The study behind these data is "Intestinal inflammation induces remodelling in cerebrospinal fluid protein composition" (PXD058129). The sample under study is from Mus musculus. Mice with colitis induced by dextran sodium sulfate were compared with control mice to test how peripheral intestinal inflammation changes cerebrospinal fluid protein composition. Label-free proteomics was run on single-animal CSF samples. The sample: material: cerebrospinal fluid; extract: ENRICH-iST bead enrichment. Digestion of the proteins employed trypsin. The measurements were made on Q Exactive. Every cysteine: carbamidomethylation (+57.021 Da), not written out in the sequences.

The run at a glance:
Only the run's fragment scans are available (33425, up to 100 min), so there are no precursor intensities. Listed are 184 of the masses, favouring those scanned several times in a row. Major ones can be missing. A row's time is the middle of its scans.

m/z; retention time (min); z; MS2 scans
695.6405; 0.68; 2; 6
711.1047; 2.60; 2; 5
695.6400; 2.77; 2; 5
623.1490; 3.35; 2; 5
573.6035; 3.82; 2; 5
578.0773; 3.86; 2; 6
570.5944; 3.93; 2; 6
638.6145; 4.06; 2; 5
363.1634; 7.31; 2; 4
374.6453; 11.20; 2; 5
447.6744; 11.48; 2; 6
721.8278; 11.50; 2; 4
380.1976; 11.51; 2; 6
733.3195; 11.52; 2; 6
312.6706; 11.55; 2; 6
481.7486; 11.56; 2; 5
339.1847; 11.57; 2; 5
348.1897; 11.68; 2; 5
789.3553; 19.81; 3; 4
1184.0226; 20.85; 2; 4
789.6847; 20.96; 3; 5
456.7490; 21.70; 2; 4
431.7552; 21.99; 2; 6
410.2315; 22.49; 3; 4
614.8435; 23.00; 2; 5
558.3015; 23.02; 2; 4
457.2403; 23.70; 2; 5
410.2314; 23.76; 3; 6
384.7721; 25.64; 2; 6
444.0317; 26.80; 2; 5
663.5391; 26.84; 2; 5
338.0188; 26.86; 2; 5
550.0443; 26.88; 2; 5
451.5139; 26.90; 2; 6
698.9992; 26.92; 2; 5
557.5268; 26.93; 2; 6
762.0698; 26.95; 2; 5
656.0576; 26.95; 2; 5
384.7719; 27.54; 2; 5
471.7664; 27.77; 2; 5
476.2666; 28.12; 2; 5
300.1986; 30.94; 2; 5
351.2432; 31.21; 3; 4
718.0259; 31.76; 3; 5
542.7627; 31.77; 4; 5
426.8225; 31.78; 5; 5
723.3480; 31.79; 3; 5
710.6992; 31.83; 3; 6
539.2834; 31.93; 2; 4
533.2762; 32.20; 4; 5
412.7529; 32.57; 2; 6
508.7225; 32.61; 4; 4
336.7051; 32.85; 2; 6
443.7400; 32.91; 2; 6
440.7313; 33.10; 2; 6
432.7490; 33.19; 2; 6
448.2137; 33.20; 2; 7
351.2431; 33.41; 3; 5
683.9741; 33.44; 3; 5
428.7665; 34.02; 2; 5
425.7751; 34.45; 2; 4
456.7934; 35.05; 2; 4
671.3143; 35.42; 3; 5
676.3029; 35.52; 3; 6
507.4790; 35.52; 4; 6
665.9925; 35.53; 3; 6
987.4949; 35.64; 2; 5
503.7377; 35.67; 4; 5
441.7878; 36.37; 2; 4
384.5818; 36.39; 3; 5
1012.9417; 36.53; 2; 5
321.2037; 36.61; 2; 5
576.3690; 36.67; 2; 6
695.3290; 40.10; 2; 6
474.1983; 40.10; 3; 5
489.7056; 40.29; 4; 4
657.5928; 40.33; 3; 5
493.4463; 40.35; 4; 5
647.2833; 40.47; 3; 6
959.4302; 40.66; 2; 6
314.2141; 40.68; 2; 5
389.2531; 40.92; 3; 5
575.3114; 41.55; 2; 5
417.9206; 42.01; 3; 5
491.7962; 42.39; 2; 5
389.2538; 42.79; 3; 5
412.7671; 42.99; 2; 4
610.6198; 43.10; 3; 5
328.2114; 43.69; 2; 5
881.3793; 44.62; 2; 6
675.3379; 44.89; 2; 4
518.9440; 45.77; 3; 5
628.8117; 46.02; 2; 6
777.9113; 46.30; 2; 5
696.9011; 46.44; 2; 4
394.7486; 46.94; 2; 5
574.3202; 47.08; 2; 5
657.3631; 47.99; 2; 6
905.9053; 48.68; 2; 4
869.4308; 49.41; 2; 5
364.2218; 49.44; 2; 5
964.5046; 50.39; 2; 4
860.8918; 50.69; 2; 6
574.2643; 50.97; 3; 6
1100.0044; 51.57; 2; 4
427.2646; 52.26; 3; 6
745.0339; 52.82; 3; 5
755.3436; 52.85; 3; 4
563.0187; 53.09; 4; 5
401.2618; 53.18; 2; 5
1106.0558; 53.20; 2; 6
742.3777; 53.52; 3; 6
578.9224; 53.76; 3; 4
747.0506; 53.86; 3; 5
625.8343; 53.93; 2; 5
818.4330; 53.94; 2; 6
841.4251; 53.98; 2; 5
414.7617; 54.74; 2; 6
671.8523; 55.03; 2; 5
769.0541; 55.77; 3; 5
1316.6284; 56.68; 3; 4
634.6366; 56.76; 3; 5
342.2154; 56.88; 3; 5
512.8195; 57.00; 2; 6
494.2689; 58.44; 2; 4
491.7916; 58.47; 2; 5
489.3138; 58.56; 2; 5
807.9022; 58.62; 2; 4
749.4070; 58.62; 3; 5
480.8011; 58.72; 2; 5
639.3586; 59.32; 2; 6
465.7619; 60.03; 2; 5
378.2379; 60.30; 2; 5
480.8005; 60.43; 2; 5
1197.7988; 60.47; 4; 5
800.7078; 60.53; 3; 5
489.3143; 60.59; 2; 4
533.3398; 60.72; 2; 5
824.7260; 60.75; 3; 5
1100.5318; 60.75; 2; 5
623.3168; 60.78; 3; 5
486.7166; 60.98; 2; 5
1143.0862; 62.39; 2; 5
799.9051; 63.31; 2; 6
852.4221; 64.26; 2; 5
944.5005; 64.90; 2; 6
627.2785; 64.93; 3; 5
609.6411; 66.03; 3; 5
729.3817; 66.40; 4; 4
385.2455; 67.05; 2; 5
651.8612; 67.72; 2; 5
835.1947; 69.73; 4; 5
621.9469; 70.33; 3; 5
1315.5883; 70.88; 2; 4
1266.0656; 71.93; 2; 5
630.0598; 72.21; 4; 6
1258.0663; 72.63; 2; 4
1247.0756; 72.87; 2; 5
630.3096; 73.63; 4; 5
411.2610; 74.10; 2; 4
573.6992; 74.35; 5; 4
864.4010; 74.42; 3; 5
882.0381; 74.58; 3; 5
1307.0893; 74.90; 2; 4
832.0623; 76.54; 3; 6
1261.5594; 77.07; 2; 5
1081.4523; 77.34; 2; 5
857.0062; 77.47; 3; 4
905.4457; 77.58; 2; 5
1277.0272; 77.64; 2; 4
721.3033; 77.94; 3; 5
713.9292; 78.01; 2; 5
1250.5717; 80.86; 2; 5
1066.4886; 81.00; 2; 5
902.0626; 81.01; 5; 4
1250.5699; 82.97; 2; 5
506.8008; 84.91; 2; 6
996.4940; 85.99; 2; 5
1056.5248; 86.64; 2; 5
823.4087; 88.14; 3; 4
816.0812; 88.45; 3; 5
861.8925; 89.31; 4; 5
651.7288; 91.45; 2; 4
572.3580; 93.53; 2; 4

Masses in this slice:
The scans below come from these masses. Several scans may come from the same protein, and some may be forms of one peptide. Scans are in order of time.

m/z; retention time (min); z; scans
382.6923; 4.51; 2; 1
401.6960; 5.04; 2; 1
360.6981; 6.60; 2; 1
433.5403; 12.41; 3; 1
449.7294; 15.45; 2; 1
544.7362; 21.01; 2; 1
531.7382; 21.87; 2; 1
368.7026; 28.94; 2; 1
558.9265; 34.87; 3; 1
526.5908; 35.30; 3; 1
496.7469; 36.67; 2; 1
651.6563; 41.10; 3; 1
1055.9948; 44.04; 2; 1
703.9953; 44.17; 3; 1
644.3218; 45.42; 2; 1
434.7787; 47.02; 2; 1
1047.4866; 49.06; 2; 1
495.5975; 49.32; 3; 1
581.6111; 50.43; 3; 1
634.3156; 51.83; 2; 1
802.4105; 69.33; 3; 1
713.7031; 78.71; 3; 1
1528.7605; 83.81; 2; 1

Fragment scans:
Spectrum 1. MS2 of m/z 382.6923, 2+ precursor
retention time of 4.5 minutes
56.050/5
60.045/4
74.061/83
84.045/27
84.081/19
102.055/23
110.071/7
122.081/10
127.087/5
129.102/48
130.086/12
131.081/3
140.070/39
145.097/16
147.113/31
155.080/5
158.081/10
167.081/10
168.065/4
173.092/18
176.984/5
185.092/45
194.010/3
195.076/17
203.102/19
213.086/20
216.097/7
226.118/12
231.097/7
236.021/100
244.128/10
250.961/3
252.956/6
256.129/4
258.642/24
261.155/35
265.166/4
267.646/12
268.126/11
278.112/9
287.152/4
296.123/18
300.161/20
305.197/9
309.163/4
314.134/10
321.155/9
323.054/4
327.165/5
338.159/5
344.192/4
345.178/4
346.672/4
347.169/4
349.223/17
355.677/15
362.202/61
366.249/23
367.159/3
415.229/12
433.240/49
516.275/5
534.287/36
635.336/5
Assignments:
74.061	Imm-T
84.045	Imm-E-H2O
84.081	Imm-K-NH3
102.055	a1
129.102	y1-H2O
130.086	y1-NH3
147.113	y1
203.102	a2
213.086	b2-H2O
231.097	b2
244.128	y2-NH3
258.642	y5-H2O²⁺
261.155	y2
267.646	y5²⁺
309.163	y6-H2O²⁺
314.134	b3-H2O
344.192	y3-H2O
345.178	y3-NH3
362.202	y3
415.229	y4-H2O
433.240	y4
516.275	y5-H2O
534.287	y5
635.336	y6
Suggested sequence: ETTATNK (prob. 99%)

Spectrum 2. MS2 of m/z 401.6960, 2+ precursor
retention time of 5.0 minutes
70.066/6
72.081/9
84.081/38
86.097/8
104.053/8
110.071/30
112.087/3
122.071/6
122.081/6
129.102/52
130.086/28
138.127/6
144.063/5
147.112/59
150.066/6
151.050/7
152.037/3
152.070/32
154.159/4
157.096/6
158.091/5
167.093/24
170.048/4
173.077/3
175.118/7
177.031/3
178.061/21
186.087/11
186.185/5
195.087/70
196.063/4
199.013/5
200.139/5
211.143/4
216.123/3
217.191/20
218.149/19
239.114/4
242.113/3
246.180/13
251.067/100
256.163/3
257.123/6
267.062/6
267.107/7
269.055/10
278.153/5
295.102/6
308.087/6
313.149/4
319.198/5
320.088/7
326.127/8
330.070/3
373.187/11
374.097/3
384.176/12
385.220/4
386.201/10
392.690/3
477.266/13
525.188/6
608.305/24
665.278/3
Assignments:
84.081	Imm-K-NH3
104.053	Imm-M
110.071	Imm-H
129.102	y1-H2O
130.086	y1-NH3
147.112	y1
167.093	a2
195.087	b2
200.139	y2-H2O
218.149	y2
319.198	y3
326.127	b3
373.187	y7²⁺
392.690	precursor-H2O²⁺
477.266	y5
608.305	y6
Suggested sequence: GHMSATAK (prob. 99%)

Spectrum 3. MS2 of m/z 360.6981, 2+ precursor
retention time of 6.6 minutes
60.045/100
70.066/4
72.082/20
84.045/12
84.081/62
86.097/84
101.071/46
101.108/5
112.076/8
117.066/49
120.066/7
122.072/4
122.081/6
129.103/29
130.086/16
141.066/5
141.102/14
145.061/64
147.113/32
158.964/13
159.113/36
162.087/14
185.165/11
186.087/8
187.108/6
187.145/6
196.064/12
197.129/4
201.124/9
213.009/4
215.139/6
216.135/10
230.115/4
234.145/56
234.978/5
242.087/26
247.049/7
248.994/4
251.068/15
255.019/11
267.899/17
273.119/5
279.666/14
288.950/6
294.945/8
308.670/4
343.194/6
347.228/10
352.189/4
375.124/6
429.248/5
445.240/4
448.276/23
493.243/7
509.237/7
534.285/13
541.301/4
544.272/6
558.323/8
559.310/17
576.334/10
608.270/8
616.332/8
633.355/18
Assignments:
60.045	a1
84.045	Imm-Q-NH3
84.081	Imm-K-NH3
86.097	Imm-L/I
101.071	Imm-Q
101.108	Imm-K
117.066	a2
129.103	y1-H2O
130.086	y1-NH3
145.061	b2
147.113	y1
186.087	int. GQ
187.145	int. TL-CO
197.129	int. TL-H2O
201.124	int. LS
215.139	int. TL
216.135	y2-H2O
230.115	int. QT
234.145	y2
273.119	b3
279.666	y5-H2O²⁺
308.670	y6-NH3²⁺
343.194	int. QTL
347.228	y3
448.276	y4
558.323	y5-H2O
559.310	y5-NH3
576.334	y5
616.332	y6-NH3
633.355	y6
Suggested sequence: SGQTLSK (prob. 99%)

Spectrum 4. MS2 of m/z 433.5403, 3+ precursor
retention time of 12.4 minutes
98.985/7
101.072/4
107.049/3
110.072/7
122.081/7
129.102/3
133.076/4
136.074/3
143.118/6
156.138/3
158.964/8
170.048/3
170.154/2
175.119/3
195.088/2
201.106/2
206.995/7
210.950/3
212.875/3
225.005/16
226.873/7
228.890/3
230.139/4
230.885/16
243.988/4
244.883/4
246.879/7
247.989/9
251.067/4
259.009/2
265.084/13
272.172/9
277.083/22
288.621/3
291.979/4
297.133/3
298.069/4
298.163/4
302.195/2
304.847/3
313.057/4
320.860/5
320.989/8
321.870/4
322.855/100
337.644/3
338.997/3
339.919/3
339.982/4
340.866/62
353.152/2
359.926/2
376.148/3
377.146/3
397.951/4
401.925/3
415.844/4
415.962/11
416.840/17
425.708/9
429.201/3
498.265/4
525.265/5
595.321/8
Assignments:
101.072	Imm-Q
110.072	Imm-H
175.119	y1
195.088	b2
272.172	y2
288.621	b5²⁺
298.163	y5²⁺
429.201	b4
498.265	y4
595.321	y5
Suggested sequence: HGPHM(ox)QPPEPR (prob. 90%)

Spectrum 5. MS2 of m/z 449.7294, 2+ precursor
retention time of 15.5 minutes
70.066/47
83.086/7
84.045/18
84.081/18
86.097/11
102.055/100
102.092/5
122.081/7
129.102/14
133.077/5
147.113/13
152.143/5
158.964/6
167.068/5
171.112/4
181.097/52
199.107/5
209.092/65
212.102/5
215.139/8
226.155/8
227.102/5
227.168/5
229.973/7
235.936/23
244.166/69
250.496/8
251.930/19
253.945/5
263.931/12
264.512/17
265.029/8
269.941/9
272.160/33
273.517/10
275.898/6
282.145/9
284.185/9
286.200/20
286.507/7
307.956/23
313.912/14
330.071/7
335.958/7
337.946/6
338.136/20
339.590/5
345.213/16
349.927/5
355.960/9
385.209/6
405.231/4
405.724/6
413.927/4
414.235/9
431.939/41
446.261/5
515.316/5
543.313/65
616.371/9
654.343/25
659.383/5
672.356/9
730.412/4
Assignments:
70.066	Imm-P
84.045	Imm-E-H2O
84.081	Imm-K-NH3
102.055	a1
129.102	y1-H2O
147.113	y1
199.107	a2
209.092	b2-H2O
226.155	y2-H2O
227.102	b2
244.166	y2
272.160	y5²⁺
338.136	b3-H2O
345.213	y3
385.209	y7²⁺
446.261	y4
543.313	y5
654.343	y6-H2O
672.356	y6
Suggested sequence: EPEPTTPK (prob. 99%)

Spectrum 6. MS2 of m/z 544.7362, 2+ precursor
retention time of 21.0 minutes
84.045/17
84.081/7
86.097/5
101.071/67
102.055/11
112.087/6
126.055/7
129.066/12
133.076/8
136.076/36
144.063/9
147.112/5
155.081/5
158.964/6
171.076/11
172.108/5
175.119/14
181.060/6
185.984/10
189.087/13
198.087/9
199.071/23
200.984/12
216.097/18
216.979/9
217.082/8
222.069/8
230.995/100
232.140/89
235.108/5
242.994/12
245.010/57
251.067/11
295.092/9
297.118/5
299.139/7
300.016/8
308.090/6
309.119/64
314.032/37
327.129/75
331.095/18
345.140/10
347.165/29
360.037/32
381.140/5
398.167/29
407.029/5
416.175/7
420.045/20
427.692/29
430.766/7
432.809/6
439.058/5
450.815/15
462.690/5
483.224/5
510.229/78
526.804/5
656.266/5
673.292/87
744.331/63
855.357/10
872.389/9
Assignments:
84.045	Imm-E-H2O
101.071	Imm-Q
102.055	a1
112.087	Imm-R-NH3
136.076	Imm-Y
175.119	y1
189.087	a2
198.087	int. SQ-H2O
199.071	b2-H2O
216.097	int. SQ
217.082	b2
232.140	y2
235.108	int. AY
327.129	b3-H2O
345.140	b3
347.165	y3
398.167	b4-H2O
416.175	b4
427.692	y7-H2O²⁺
510.229	y4
656.266	y5-NH3
673.292	y5
744.331	y6
855.357	y7-NH3
872.389	y7
Suggested sequence: ESQAYYDGR (prob. 99%)

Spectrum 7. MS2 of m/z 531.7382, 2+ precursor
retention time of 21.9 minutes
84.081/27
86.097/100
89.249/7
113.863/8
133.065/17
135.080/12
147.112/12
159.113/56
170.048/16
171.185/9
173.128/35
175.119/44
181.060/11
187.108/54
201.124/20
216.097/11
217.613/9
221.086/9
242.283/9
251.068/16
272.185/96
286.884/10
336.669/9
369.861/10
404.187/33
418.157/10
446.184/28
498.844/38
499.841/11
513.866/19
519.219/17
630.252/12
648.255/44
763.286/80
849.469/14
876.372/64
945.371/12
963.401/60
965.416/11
Assignments:
86.097	Imm-L/I
159.113	a2
173.128	int. SL-CO
175.119	y1
187.108	b2
201.124	int. SL
404.187	y3
519.219	y4
630.252	y5-H2O
648.255	y5
763.286	y6
876.372	y7
963.401	y8
Suggested sequence: VSLDEDNDR (prob. 99%)

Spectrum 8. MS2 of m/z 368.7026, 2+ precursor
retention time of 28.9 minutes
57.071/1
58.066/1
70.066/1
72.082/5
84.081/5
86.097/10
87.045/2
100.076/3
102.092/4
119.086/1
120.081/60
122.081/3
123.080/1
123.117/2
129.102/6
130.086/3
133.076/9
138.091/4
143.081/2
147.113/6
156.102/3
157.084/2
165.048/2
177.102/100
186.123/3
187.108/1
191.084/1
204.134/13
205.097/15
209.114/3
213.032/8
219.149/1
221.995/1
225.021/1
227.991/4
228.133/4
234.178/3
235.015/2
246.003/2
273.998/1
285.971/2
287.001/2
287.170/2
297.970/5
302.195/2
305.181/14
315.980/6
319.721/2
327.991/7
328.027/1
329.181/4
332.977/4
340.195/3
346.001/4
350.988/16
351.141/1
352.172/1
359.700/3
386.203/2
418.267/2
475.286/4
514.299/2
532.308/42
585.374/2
Assignments:
84.081	Imm-K-NH3
86.097	Imm-L/I
120.081	Imm-F
129.102	y1-H2O
130.086	y1-NH3
147.113	y1
177.102	a2
186.123	y2-H2O
187.108	y2-NH3
204.134	y2
205.097	b2
228.133	int. GGL
287.170	y3-H2O
305.181	y3
329.181	int. GGLT
340.195	y7²⁺
359.700	precursor-H2O²⁺
418.267	y4
475.286	y5
514.299	y6-H2O
532.308	y6
Suggested sequence: GFGGLTGK (prob. 99%)

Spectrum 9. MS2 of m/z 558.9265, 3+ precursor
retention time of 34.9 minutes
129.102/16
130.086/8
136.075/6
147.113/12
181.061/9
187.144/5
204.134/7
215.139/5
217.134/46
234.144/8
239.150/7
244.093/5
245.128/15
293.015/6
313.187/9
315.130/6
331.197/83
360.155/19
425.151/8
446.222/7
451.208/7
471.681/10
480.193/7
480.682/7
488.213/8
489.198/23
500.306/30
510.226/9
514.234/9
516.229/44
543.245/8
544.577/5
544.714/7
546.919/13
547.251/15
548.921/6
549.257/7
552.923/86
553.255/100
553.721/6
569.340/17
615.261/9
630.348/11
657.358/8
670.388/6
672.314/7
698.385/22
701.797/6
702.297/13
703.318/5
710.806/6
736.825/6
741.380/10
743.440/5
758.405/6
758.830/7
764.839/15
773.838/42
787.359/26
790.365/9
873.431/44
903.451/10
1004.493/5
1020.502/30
Assignments:
129.102	y1-H2O
130.086	y1-NH3
136.075	Imm-Y
147.113	y1
204.134	y2
239.150	b2-NH3
480.193	y8-H2O²⁺
480.682	y8-NH3²⁺
489.198	y8²⁺
544.714	y9-H2O²⁺
552.923	precursor-H2O³⁺
553.255	precursor-NH3³⁺
553.721	y9²⁺
569.340	b5
615.261	b10²⁺
670.388	a6
698.385	b6
764.839	b13²⁺
Suggested sequence: VRALEESNYELEGK with a calcium ion in place of two protons (+37.947 Da); the site is not settled (prob. 40%)

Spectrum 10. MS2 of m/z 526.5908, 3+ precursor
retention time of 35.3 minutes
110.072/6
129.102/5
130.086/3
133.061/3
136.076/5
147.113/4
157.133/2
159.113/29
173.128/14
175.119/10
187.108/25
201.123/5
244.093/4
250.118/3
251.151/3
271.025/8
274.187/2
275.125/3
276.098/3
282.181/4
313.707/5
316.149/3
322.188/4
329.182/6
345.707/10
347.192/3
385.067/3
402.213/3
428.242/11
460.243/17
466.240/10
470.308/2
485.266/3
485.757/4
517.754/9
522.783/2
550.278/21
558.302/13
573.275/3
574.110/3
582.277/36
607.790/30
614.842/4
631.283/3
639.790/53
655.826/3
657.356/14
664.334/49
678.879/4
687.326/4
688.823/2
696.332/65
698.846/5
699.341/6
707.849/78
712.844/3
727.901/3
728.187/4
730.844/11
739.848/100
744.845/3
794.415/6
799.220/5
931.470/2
Assignments:
159.113	a2
173.128	int. SL-CO
175.119	y1
187.108	b2
201.123	int. SL
274.187	y2
282.181	b3-H2O
313.707	y5-CH4SO²⁺
316.149	int. SLD
345.707	y5²⁺
428.242	y7-CH4SO²⁺
460.243	y7²⁺
470.308	y4-CH4SO
485.757	y8-CH4SO²⁺
517.754	y8²⁺
550.278	y9-CH4SO²⁺
573.275	y9-H2O²⁺
582.277	y9²⁺
607.790	y10-CH4SO²⁺
631.283	y10-NH3²⁺
639.790	y10²⁺
664.334	y11-CH4SO²⁺
687.326	y11-H2O²⁺
696.332	y11²⁺
707.849	y12-CH4SO²⁺
730.844	y12-H2O²⁺
739.848	y12²⁺
Suggested sequence: VSLDEDNDRLM(ox)VR (prob. 99%)

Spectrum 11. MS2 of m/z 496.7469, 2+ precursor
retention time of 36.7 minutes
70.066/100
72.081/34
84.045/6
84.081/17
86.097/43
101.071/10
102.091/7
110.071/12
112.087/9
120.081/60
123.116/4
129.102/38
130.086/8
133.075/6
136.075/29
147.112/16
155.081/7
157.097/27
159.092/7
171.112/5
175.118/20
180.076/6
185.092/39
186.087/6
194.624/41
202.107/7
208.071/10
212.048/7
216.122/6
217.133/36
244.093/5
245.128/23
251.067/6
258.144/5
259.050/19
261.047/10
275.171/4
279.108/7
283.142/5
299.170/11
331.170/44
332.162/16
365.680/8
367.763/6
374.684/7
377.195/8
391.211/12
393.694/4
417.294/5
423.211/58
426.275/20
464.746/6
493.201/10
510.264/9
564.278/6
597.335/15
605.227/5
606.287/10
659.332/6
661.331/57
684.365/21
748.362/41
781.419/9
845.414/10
Assignments:
70.066	Imm-P
84.045	Imm-E-H2O
86.097	Imm-L/I
112.087	Imm-R-NH3
120.081	Imm-F
157.097	int. PS-CO
175.118	y1
185.092	int. PS
217.133	a2
245.128	b2
299.170	y5-CH4SO²⁺
331.170	y5²⁺
332.162	b3
365.680	y6-H2O²⁺
374.684	y6²⁺
391.211	y7-CH4SO²⁺
423.211	y7²⁺
464.746	precursor-CH4SO²⁺
564.278	y4
597.335	y5-CH4SO
661.331	y5
684.365	y6-CH4SO
748.362	y6
781.419	y7-CH4SO
845.414	y7
Suggested sequence: FPSPEM(ox)IR (prob. 99%)

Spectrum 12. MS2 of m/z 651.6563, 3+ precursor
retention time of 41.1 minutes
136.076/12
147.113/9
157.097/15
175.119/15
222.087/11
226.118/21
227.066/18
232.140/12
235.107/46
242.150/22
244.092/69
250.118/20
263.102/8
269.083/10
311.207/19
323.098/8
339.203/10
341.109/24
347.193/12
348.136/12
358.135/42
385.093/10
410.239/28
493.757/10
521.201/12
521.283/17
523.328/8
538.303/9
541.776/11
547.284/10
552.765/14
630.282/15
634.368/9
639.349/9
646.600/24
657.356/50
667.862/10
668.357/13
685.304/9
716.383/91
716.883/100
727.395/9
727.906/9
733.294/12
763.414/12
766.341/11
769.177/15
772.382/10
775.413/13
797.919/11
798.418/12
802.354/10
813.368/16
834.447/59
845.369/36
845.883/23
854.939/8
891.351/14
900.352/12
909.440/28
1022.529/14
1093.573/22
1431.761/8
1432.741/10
Assignments: no ion series assigned
Suggested sequence: none found

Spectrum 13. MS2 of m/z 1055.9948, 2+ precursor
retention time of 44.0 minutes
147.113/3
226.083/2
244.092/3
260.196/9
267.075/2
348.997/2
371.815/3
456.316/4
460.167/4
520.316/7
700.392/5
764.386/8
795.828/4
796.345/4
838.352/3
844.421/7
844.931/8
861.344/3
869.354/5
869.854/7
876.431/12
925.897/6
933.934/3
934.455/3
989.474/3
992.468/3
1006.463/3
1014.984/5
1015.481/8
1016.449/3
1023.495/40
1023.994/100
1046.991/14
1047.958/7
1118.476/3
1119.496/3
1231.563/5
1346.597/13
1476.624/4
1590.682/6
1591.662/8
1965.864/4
Assignments:
147.113	y1
226.083	b2-H2O
244.092	b2
260.196	y2
456.316	y4-CH4SO
460.167	b4
520.316	y4
764.386	y6
795.828	b13²⁺
869.354	b14²⁺
869.854	b14²⁺ iso1
876.431	y14²⁺
925.897	b15²⁺
989.474	y16-H2O²⁺
1023.495	precursor-CH4SO²⁺
1023.994	precursor-CH4SO²⁺ iso1
1118.476	b9
1231.563	b10
1346.597	b11
Suggested sequence: NEDTPNRQYLDEDM(ox)LLK via the M+1 peak (prob. 99%)

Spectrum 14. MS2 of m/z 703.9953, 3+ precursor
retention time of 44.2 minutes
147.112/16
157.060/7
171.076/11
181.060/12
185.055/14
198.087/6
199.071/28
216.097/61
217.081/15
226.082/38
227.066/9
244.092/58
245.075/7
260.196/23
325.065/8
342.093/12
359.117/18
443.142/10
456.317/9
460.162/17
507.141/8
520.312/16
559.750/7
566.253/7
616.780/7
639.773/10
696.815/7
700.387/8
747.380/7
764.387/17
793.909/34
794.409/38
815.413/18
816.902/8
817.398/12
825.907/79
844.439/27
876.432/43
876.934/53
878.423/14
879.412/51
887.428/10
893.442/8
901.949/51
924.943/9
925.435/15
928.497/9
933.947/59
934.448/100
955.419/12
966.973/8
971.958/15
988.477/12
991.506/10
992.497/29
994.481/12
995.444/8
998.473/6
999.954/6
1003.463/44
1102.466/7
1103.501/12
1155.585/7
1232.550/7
Assignments:
147.112	y1
199.071	int. DT-H2O
216.097	a2
217.081	int. DT
226.082	b2-H2O
227.066	b2-NH3
244.092	b2
245.075	int. ED
260.196	y2
342.093	b3-NH3
359.117	b3
443.142	b4-NH3
456.317	y4-CH4SO
460.162	b4
507.141	int. DEDM(ox)
520.312	y4
559.750	b9²⁺
700.387	y6-CH4SO
764.387	y6
793.909	y13-CH4SO²⁺
794.409	y13-CH4SO²⁺ iso1
815.413	y7-CH4SO
816.902	y13-H2O²⁺
817.398	y13-NH3²⁺
825.907	y13²⁺
844.439	y14-CH4SO²⁺
876.432	y14²⁺
876.934	y14²⁺ iso1
879.412	y7
901.949	y15-CH4SO²⁺
924.943	y15-H2O²⁺
925.435	y15-NH3²⁺
928.497	y8-CH4SO
933.947	y15²⁺
934.448	y15²⁺ iso1
955.419	b8
992.497	y8
998.473	y16²⁺
Suggested sequence: NEDTPNRQYLDEDM(ox)LLK (prob. 99%)

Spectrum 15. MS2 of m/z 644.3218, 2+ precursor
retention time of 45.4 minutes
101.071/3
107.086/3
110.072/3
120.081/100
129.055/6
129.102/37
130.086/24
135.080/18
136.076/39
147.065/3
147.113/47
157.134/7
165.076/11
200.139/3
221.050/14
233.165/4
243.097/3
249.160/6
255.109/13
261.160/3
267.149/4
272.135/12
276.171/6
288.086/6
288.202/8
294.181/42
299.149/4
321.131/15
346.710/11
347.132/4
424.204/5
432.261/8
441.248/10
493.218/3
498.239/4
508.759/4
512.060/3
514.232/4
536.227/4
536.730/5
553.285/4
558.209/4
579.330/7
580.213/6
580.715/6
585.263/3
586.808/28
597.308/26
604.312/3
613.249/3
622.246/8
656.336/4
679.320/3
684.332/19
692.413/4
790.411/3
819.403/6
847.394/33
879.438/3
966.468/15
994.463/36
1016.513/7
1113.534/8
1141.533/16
Assignments:
120.081	Imm-F
129.102	y1-H2O
130.086	y1-NH3
136.076	Imm-Y
147.113	y1
255.109	b2-NH3
272.135	b2
276.171	y2-H2O
294.181	y2
424.204	b7²⁺
441.248	y3
508.759	y8²⁺
585.263	b5
586.808	y9²⁺
604.312	y4
656.336	a6
684.332	b6
790.411	y6
819.403	a7
847.394	b7
966.468	a8
994.463	b8
1016.513	y8
1113.534	a9
1141.533	b9
Suggested sequence: DRPESVYFFK (prob. 99%)

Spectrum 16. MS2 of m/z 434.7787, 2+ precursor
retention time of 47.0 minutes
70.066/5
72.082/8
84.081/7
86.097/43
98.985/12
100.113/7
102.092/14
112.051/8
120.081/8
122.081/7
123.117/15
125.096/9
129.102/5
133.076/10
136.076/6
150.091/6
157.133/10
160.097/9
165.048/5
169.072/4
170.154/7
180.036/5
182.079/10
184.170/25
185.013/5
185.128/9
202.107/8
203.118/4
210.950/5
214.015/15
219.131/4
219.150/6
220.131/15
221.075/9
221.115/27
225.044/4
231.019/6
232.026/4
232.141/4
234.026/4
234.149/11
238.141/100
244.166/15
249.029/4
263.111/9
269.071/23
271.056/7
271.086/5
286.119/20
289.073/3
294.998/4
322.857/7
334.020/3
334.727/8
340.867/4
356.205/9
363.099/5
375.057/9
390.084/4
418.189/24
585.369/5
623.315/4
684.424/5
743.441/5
Assignments:
70.066	Imm-P
72.082	Imm-V
84.081	Imm-K-NH3
86.097	Imm-L/I
129.102	y1-H2O
157.133	a2
185.128	b2
244.166	y2
585.369	y5
684.424	y6
Suggested sequence: IAVDLLPK (prob. 25%)

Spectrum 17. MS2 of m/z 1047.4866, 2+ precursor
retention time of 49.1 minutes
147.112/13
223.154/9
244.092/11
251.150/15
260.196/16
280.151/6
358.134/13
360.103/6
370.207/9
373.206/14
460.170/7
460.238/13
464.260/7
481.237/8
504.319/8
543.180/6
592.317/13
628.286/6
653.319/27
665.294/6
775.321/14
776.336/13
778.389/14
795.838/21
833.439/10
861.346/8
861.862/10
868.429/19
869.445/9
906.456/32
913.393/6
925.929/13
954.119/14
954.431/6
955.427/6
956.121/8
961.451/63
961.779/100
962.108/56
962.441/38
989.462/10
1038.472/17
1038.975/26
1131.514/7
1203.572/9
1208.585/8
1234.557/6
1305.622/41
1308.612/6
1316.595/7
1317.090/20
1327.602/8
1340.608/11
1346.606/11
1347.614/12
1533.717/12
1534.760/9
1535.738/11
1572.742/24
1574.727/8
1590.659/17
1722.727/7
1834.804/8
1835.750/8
Compared with scan 14, the neutral mass is about 16.01 Da lighter. The peaks in common include scan 14's b2, b4, b8, y1 and y2. Moved by the same mass, divided by the ion's charge: that scan's y4 to 504.319, y14²⁺ to 868.429.
Assignments:
147.112	y1
244.092	b2
260.196	y2
360.103	int. DED
460.170	b4
504.319	y4
665.294	b11-NH3²⁺
795.838	b13²⁺
861.346	b14²⁺
868.429	y14²⁺
955.427	b8
1038.472	precursor-H2O²⁺
1038.975	precursor-NH3²⁺
1346.606	b11
1347.614	b11 iso1
1590.659	b13
1834.804	b15
Suggested sequence: NEDTPNRQYLDEDMLLK (prob. 90%)

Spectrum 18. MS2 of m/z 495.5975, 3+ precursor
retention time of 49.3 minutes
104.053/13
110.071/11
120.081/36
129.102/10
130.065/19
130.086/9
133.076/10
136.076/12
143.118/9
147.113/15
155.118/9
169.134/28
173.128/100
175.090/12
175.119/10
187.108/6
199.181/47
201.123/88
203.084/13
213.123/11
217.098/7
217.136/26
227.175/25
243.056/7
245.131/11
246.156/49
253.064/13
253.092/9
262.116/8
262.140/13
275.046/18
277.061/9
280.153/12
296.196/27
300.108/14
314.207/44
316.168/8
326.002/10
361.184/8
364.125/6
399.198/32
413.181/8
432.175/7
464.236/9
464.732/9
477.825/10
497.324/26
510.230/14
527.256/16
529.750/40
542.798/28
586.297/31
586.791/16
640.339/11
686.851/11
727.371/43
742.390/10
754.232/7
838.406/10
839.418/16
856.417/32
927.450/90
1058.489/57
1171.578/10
Assignments:
104.053	Imm-M
110.071	Imm-H
129.102	y1-H2O
130.086	y1-NH3
147.113	y1
173.128	a2
175.090	int. MA-CO
199.181	int. LL-CO
201.123	b2
203.084	int. MA
217.136	int. LM-CO
227.175	int. LL
245.131	int. LM
253.092	int. HD
262.140	y2
296.196	b3-H2O
314.207	b3
316.168	int. LMA
399.198	y3
510.230	y4-NH3
527.256	y4
529.750	y9²⁺
586.297	y10²⁺
640.339	y5
727.371	y6
838.406	y7-H2O
856.417	y7
927.450	y8
1058.489	y9
1171.578	y10
Suggested sequence: LSLLMAESLQHDK (prob. 99%)

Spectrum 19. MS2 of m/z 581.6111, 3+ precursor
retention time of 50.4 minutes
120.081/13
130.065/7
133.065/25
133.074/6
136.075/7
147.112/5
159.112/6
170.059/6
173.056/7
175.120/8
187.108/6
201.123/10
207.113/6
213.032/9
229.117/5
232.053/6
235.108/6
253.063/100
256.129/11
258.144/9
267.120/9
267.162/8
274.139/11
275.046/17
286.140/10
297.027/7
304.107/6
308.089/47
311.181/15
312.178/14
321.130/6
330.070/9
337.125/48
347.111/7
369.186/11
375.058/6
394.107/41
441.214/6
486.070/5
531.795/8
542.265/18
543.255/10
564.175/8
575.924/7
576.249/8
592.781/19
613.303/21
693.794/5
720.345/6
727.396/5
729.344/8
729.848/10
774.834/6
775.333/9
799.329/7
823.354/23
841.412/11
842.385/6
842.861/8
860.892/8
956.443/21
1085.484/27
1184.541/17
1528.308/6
Assignments:
173.056	b2
175.120	y1
256.129	int. SSV-H2O
258.144	a3
274.139	int. SSV
286.140	b3
312.178	y2
441.214	y3
542.265	y4
543.255	y9²⁺
592.781	y10²⁺
613.303	y5
720.345	y13-H2O²⁺
729.344	y13²⁺
729.848	y13²⁺ iso1
841.412	y7
956.443	y8
1085.484	y9
1184.541	y10
Suggested sequence: DGLSSVVEDDLATEHR (prob. 99%)

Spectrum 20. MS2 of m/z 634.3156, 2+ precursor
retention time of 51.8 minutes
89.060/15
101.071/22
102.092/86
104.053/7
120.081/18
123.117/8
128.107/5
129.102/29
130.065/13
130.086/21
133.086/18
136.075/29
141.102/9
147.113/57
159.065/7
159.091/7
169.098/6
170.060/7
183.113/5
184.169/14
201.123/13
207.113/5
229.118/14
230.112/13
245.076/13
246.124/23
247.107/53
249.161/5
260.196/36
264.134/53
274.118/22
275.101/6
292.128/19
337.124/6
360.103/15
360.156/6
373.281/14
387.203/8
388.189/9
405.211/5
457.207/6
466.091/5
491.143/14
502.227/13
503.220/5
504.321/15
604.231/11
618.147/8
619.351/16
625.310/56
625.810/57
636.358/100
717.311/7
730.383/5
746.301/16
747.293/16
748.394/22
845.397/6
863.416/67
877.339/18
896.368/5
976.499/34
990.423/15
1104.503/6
Against scan 17, the neutral mass is about 826.34 Da lighter. The peaks in common include that scan's y1, y2 and y4.
Assignments:
101.071	a1
104.053	Imm-M
129.102	y1-H2O
130.086	y1-NH3
136.075	Imm-Y
147.113	y1
201.123	int. LD-CO
229.118	int. LD
245.076	int. DE
260.196	y2
264.134	a2
274.118	b2-H2O
275.101	b2-NH3
292.128	b2
360.103	int. DED
360.156	int. DML
373.281	y3
387.203	b3-H2O
388.189	b3-NH3
405.211	b3
491.143	int. DEDM
502.227	b4-H2O
504.321	y4
619.351	y5
625.310	precursor-H2O²⁺
625.810	precursor-H2O²⁺ iso1
730.383	y6-H2O
746.301	b6-H2O
748.394	y6
863.416	y7
877.339	b7-H2O
976.499	y8
990.423	b8-H2O
Suggested sequence: QYLDEDMLLK (prob. 99%)

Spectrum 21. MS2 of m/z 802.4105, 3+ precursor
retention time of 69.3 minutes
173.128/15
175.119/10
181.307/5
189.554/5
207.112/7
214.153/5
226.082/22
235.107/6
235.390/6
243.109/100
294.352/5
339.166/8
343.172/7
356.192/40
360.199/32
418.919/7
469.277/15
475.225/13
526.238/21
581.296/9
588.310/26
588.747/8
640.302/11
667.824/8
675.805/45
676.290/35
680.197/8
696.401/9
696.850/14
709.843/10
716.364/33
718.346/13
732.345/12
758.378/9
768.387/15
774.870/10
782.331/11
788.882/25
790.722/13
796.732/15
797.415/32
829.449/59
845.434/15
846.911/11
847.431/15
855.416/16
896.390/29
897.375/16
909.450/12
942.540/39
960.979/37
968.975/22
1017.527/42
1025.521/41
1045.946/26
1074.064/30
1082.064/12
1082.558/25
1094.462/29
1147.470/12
Assignments:
175.119	y1
226.082	b2-NH3
243.109	b2
339.166	b3-NH3
343.172	y3-NH3
356.192	b3
360.199	y3
469.277	b4
475.225	y4
588.310	y5
696.401	b6
716.364	y6
796.732	precursor-NH3³⁺
829.449	y7
855.416	y15²⁺
942.540	y8
968.975	y17²⁺
1025.521	y18²⁺
1082.064	y19²⁺
1082.558	y19²⁺ iso1
Suggested sequence: NQILNLTTDNANILLQIDNAR, carrying a potassium ion in place of a proton (+37.956 Da) at an undetermined site (prob. 90%)

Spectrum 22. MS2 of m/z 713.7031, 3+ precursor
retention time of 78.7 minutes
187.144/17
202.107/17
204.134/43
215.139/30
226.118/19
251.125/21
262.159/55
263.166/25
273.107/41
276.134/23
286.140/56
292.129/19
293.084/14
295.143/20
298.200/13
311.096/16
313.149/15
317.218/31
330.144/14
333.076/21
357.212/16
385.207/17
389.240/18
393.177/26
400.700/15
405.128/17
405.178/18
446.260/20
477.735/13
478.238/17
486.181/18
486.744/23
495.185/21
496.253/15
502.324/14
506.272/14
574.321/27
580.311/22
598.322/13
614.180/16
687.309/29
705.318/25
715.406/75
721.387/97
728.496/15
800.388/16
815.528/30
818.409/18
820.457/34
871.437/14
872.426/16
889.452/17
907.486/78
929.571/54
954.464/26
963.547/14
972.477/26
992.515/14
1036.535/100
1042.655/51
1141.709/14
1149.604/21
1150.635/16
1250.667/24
Assignments:
187.144	int. TL-CO
204.134	y2
215.139	int. TL
226.118	int. PQ
276.134	int. FQ
292.129	b2
313.149	int. PQS
317.218	y3
393.177	b3
405.178	int. FQE
446.260	y4
574.321	y5
598.322	int. PQSLAT
687.309	b6-H2O
705.318	b6
721.387	y6
800.388	b7-H2O
818.409	b7
820.457	y7
871.437	b8-H2O
872.426	b8-NH3
889.452	b8
907.486	y8
972.477	b9-H2O
1036.535	y9
1149.604	y10
1250.667	y11
Suggested sequence: QYTPQSLATLESVFQELGK (prob. 99%)

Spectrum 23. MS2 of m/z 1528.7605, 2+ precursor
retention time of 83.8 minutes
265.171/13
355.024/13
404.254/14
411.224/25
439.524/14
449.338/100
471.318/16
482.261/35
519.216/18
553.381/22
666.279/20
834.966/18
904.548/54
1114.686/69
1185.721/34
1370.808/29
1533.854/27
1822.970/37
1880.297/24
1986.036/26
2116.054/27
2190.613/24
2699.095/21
Assignments:
411.224	y3
482.261	y4
519.216	b5
666.279	b6
904.548	y8
1114.686	y10
1185.721	y11
1370.808	y13
1533.854	y14
Suggested sequence: GFADQFLYEYSSNYGQAPLPLLVAYTK via the M+1 peak (prob. 65%) / GFADQFLYEYSSN(deam)YGQAPLPLLVAYTK (prob. 20%)

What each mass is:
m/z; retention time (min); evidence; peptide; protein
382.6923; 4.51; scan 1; ETTATNK; Prg4
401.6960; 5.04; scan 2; GHMSATAK; Rbp4
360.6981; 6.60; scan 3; SGQTLSK; Prg4
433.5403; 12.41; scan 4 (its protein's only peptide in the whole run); HGPHM(ox)QPPEPR; Adamtsl4 (rests on one peptide)
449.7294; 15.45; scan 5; EPEPTTPK; Prg4
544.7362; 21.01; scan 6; ESQAYYDGR; Prnp
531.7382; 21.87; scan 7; VSLDEDNDR; Sez6l2
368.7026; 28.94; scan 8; GFGGLTGK; Prg4
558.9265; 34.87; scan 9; VRALEESNYELEGK and a calcium ion in place of two protons (+37.947 Da), position not fixed by the fragments (only a guess); KRT10 of Homo sapiens (or a close relative), a contaminant, if the peptide is right
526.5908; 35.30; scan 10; VSLDEDNDRLM(ox)VR; Sez6l2
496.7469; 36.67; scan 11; FPSPEM(ox)IR; Scg2
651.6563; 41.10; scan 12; unknown; -
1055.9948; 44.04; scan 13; NEDTPNRQYLDEDM(ox)LLK via the M+1 peak; Scg2
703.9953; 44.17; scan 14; NEDTPNRQYLDEDM(ox)LLK; Scg2
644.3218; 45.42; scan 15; DRPESVYFFK; Prg4
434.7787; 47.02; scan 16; IAVDLLPK (only a guess); Fam20c, if the peptide is right
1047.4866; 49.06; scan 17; NEDTPNRQYLDEDMLLK; Scg2
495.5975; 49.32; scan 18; LSLLMAESLQHDK; Fam20c
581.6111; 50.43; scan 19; DGLSSVVEDDLATEHR; Fam20c
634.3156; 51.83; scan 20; QYLDEDMLLK; Scg2
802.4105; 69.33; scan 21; NQILNLTTDNANILLQIDNAR with a potassium ion in place of a proton (+37.956 Da) (unlocalised); KRT10 of Homo sapiens (or a close relative), a contaminant
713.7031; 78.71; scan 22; QYTPQSLATLESVFQELGK; Scg2
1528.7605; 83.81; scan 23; GFADQFLYEYSSNYGQAPLPLLVAYTK via the M+1 peak (uncertain); Gc

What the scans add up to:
- Scans 1, 3, 5, 8 and 15: 5 peptides of Proteoglycan 4 (Prg4, Q9JM99). These scans cover residues 285-291, 373-380, 884-891, 903-912 and 1042-1048 of its 1054 residues.
- Scans 7 and 10: 2 peptides of Seizure 6-like protein 2 (Sez6l2, Q4V9Z5). These scans cover residues 395-407 of its 910 residues.
- Scans 11, 13, 14, 17, 20 and 22: 4 peptides of Secretogranin-2 (Scg2, Q03517). These scans cover residues 50-57, 191-209 and 576-592 of its 617 residues.
- Scans 18 and 19: 2 peptides of Extracellular serine/threonine protein kinase FAM20C (Fam20c, Q5MJS3). These scans cover residues 516-528 and 559-574 of its 579 residues. Scan 16 may belong here too.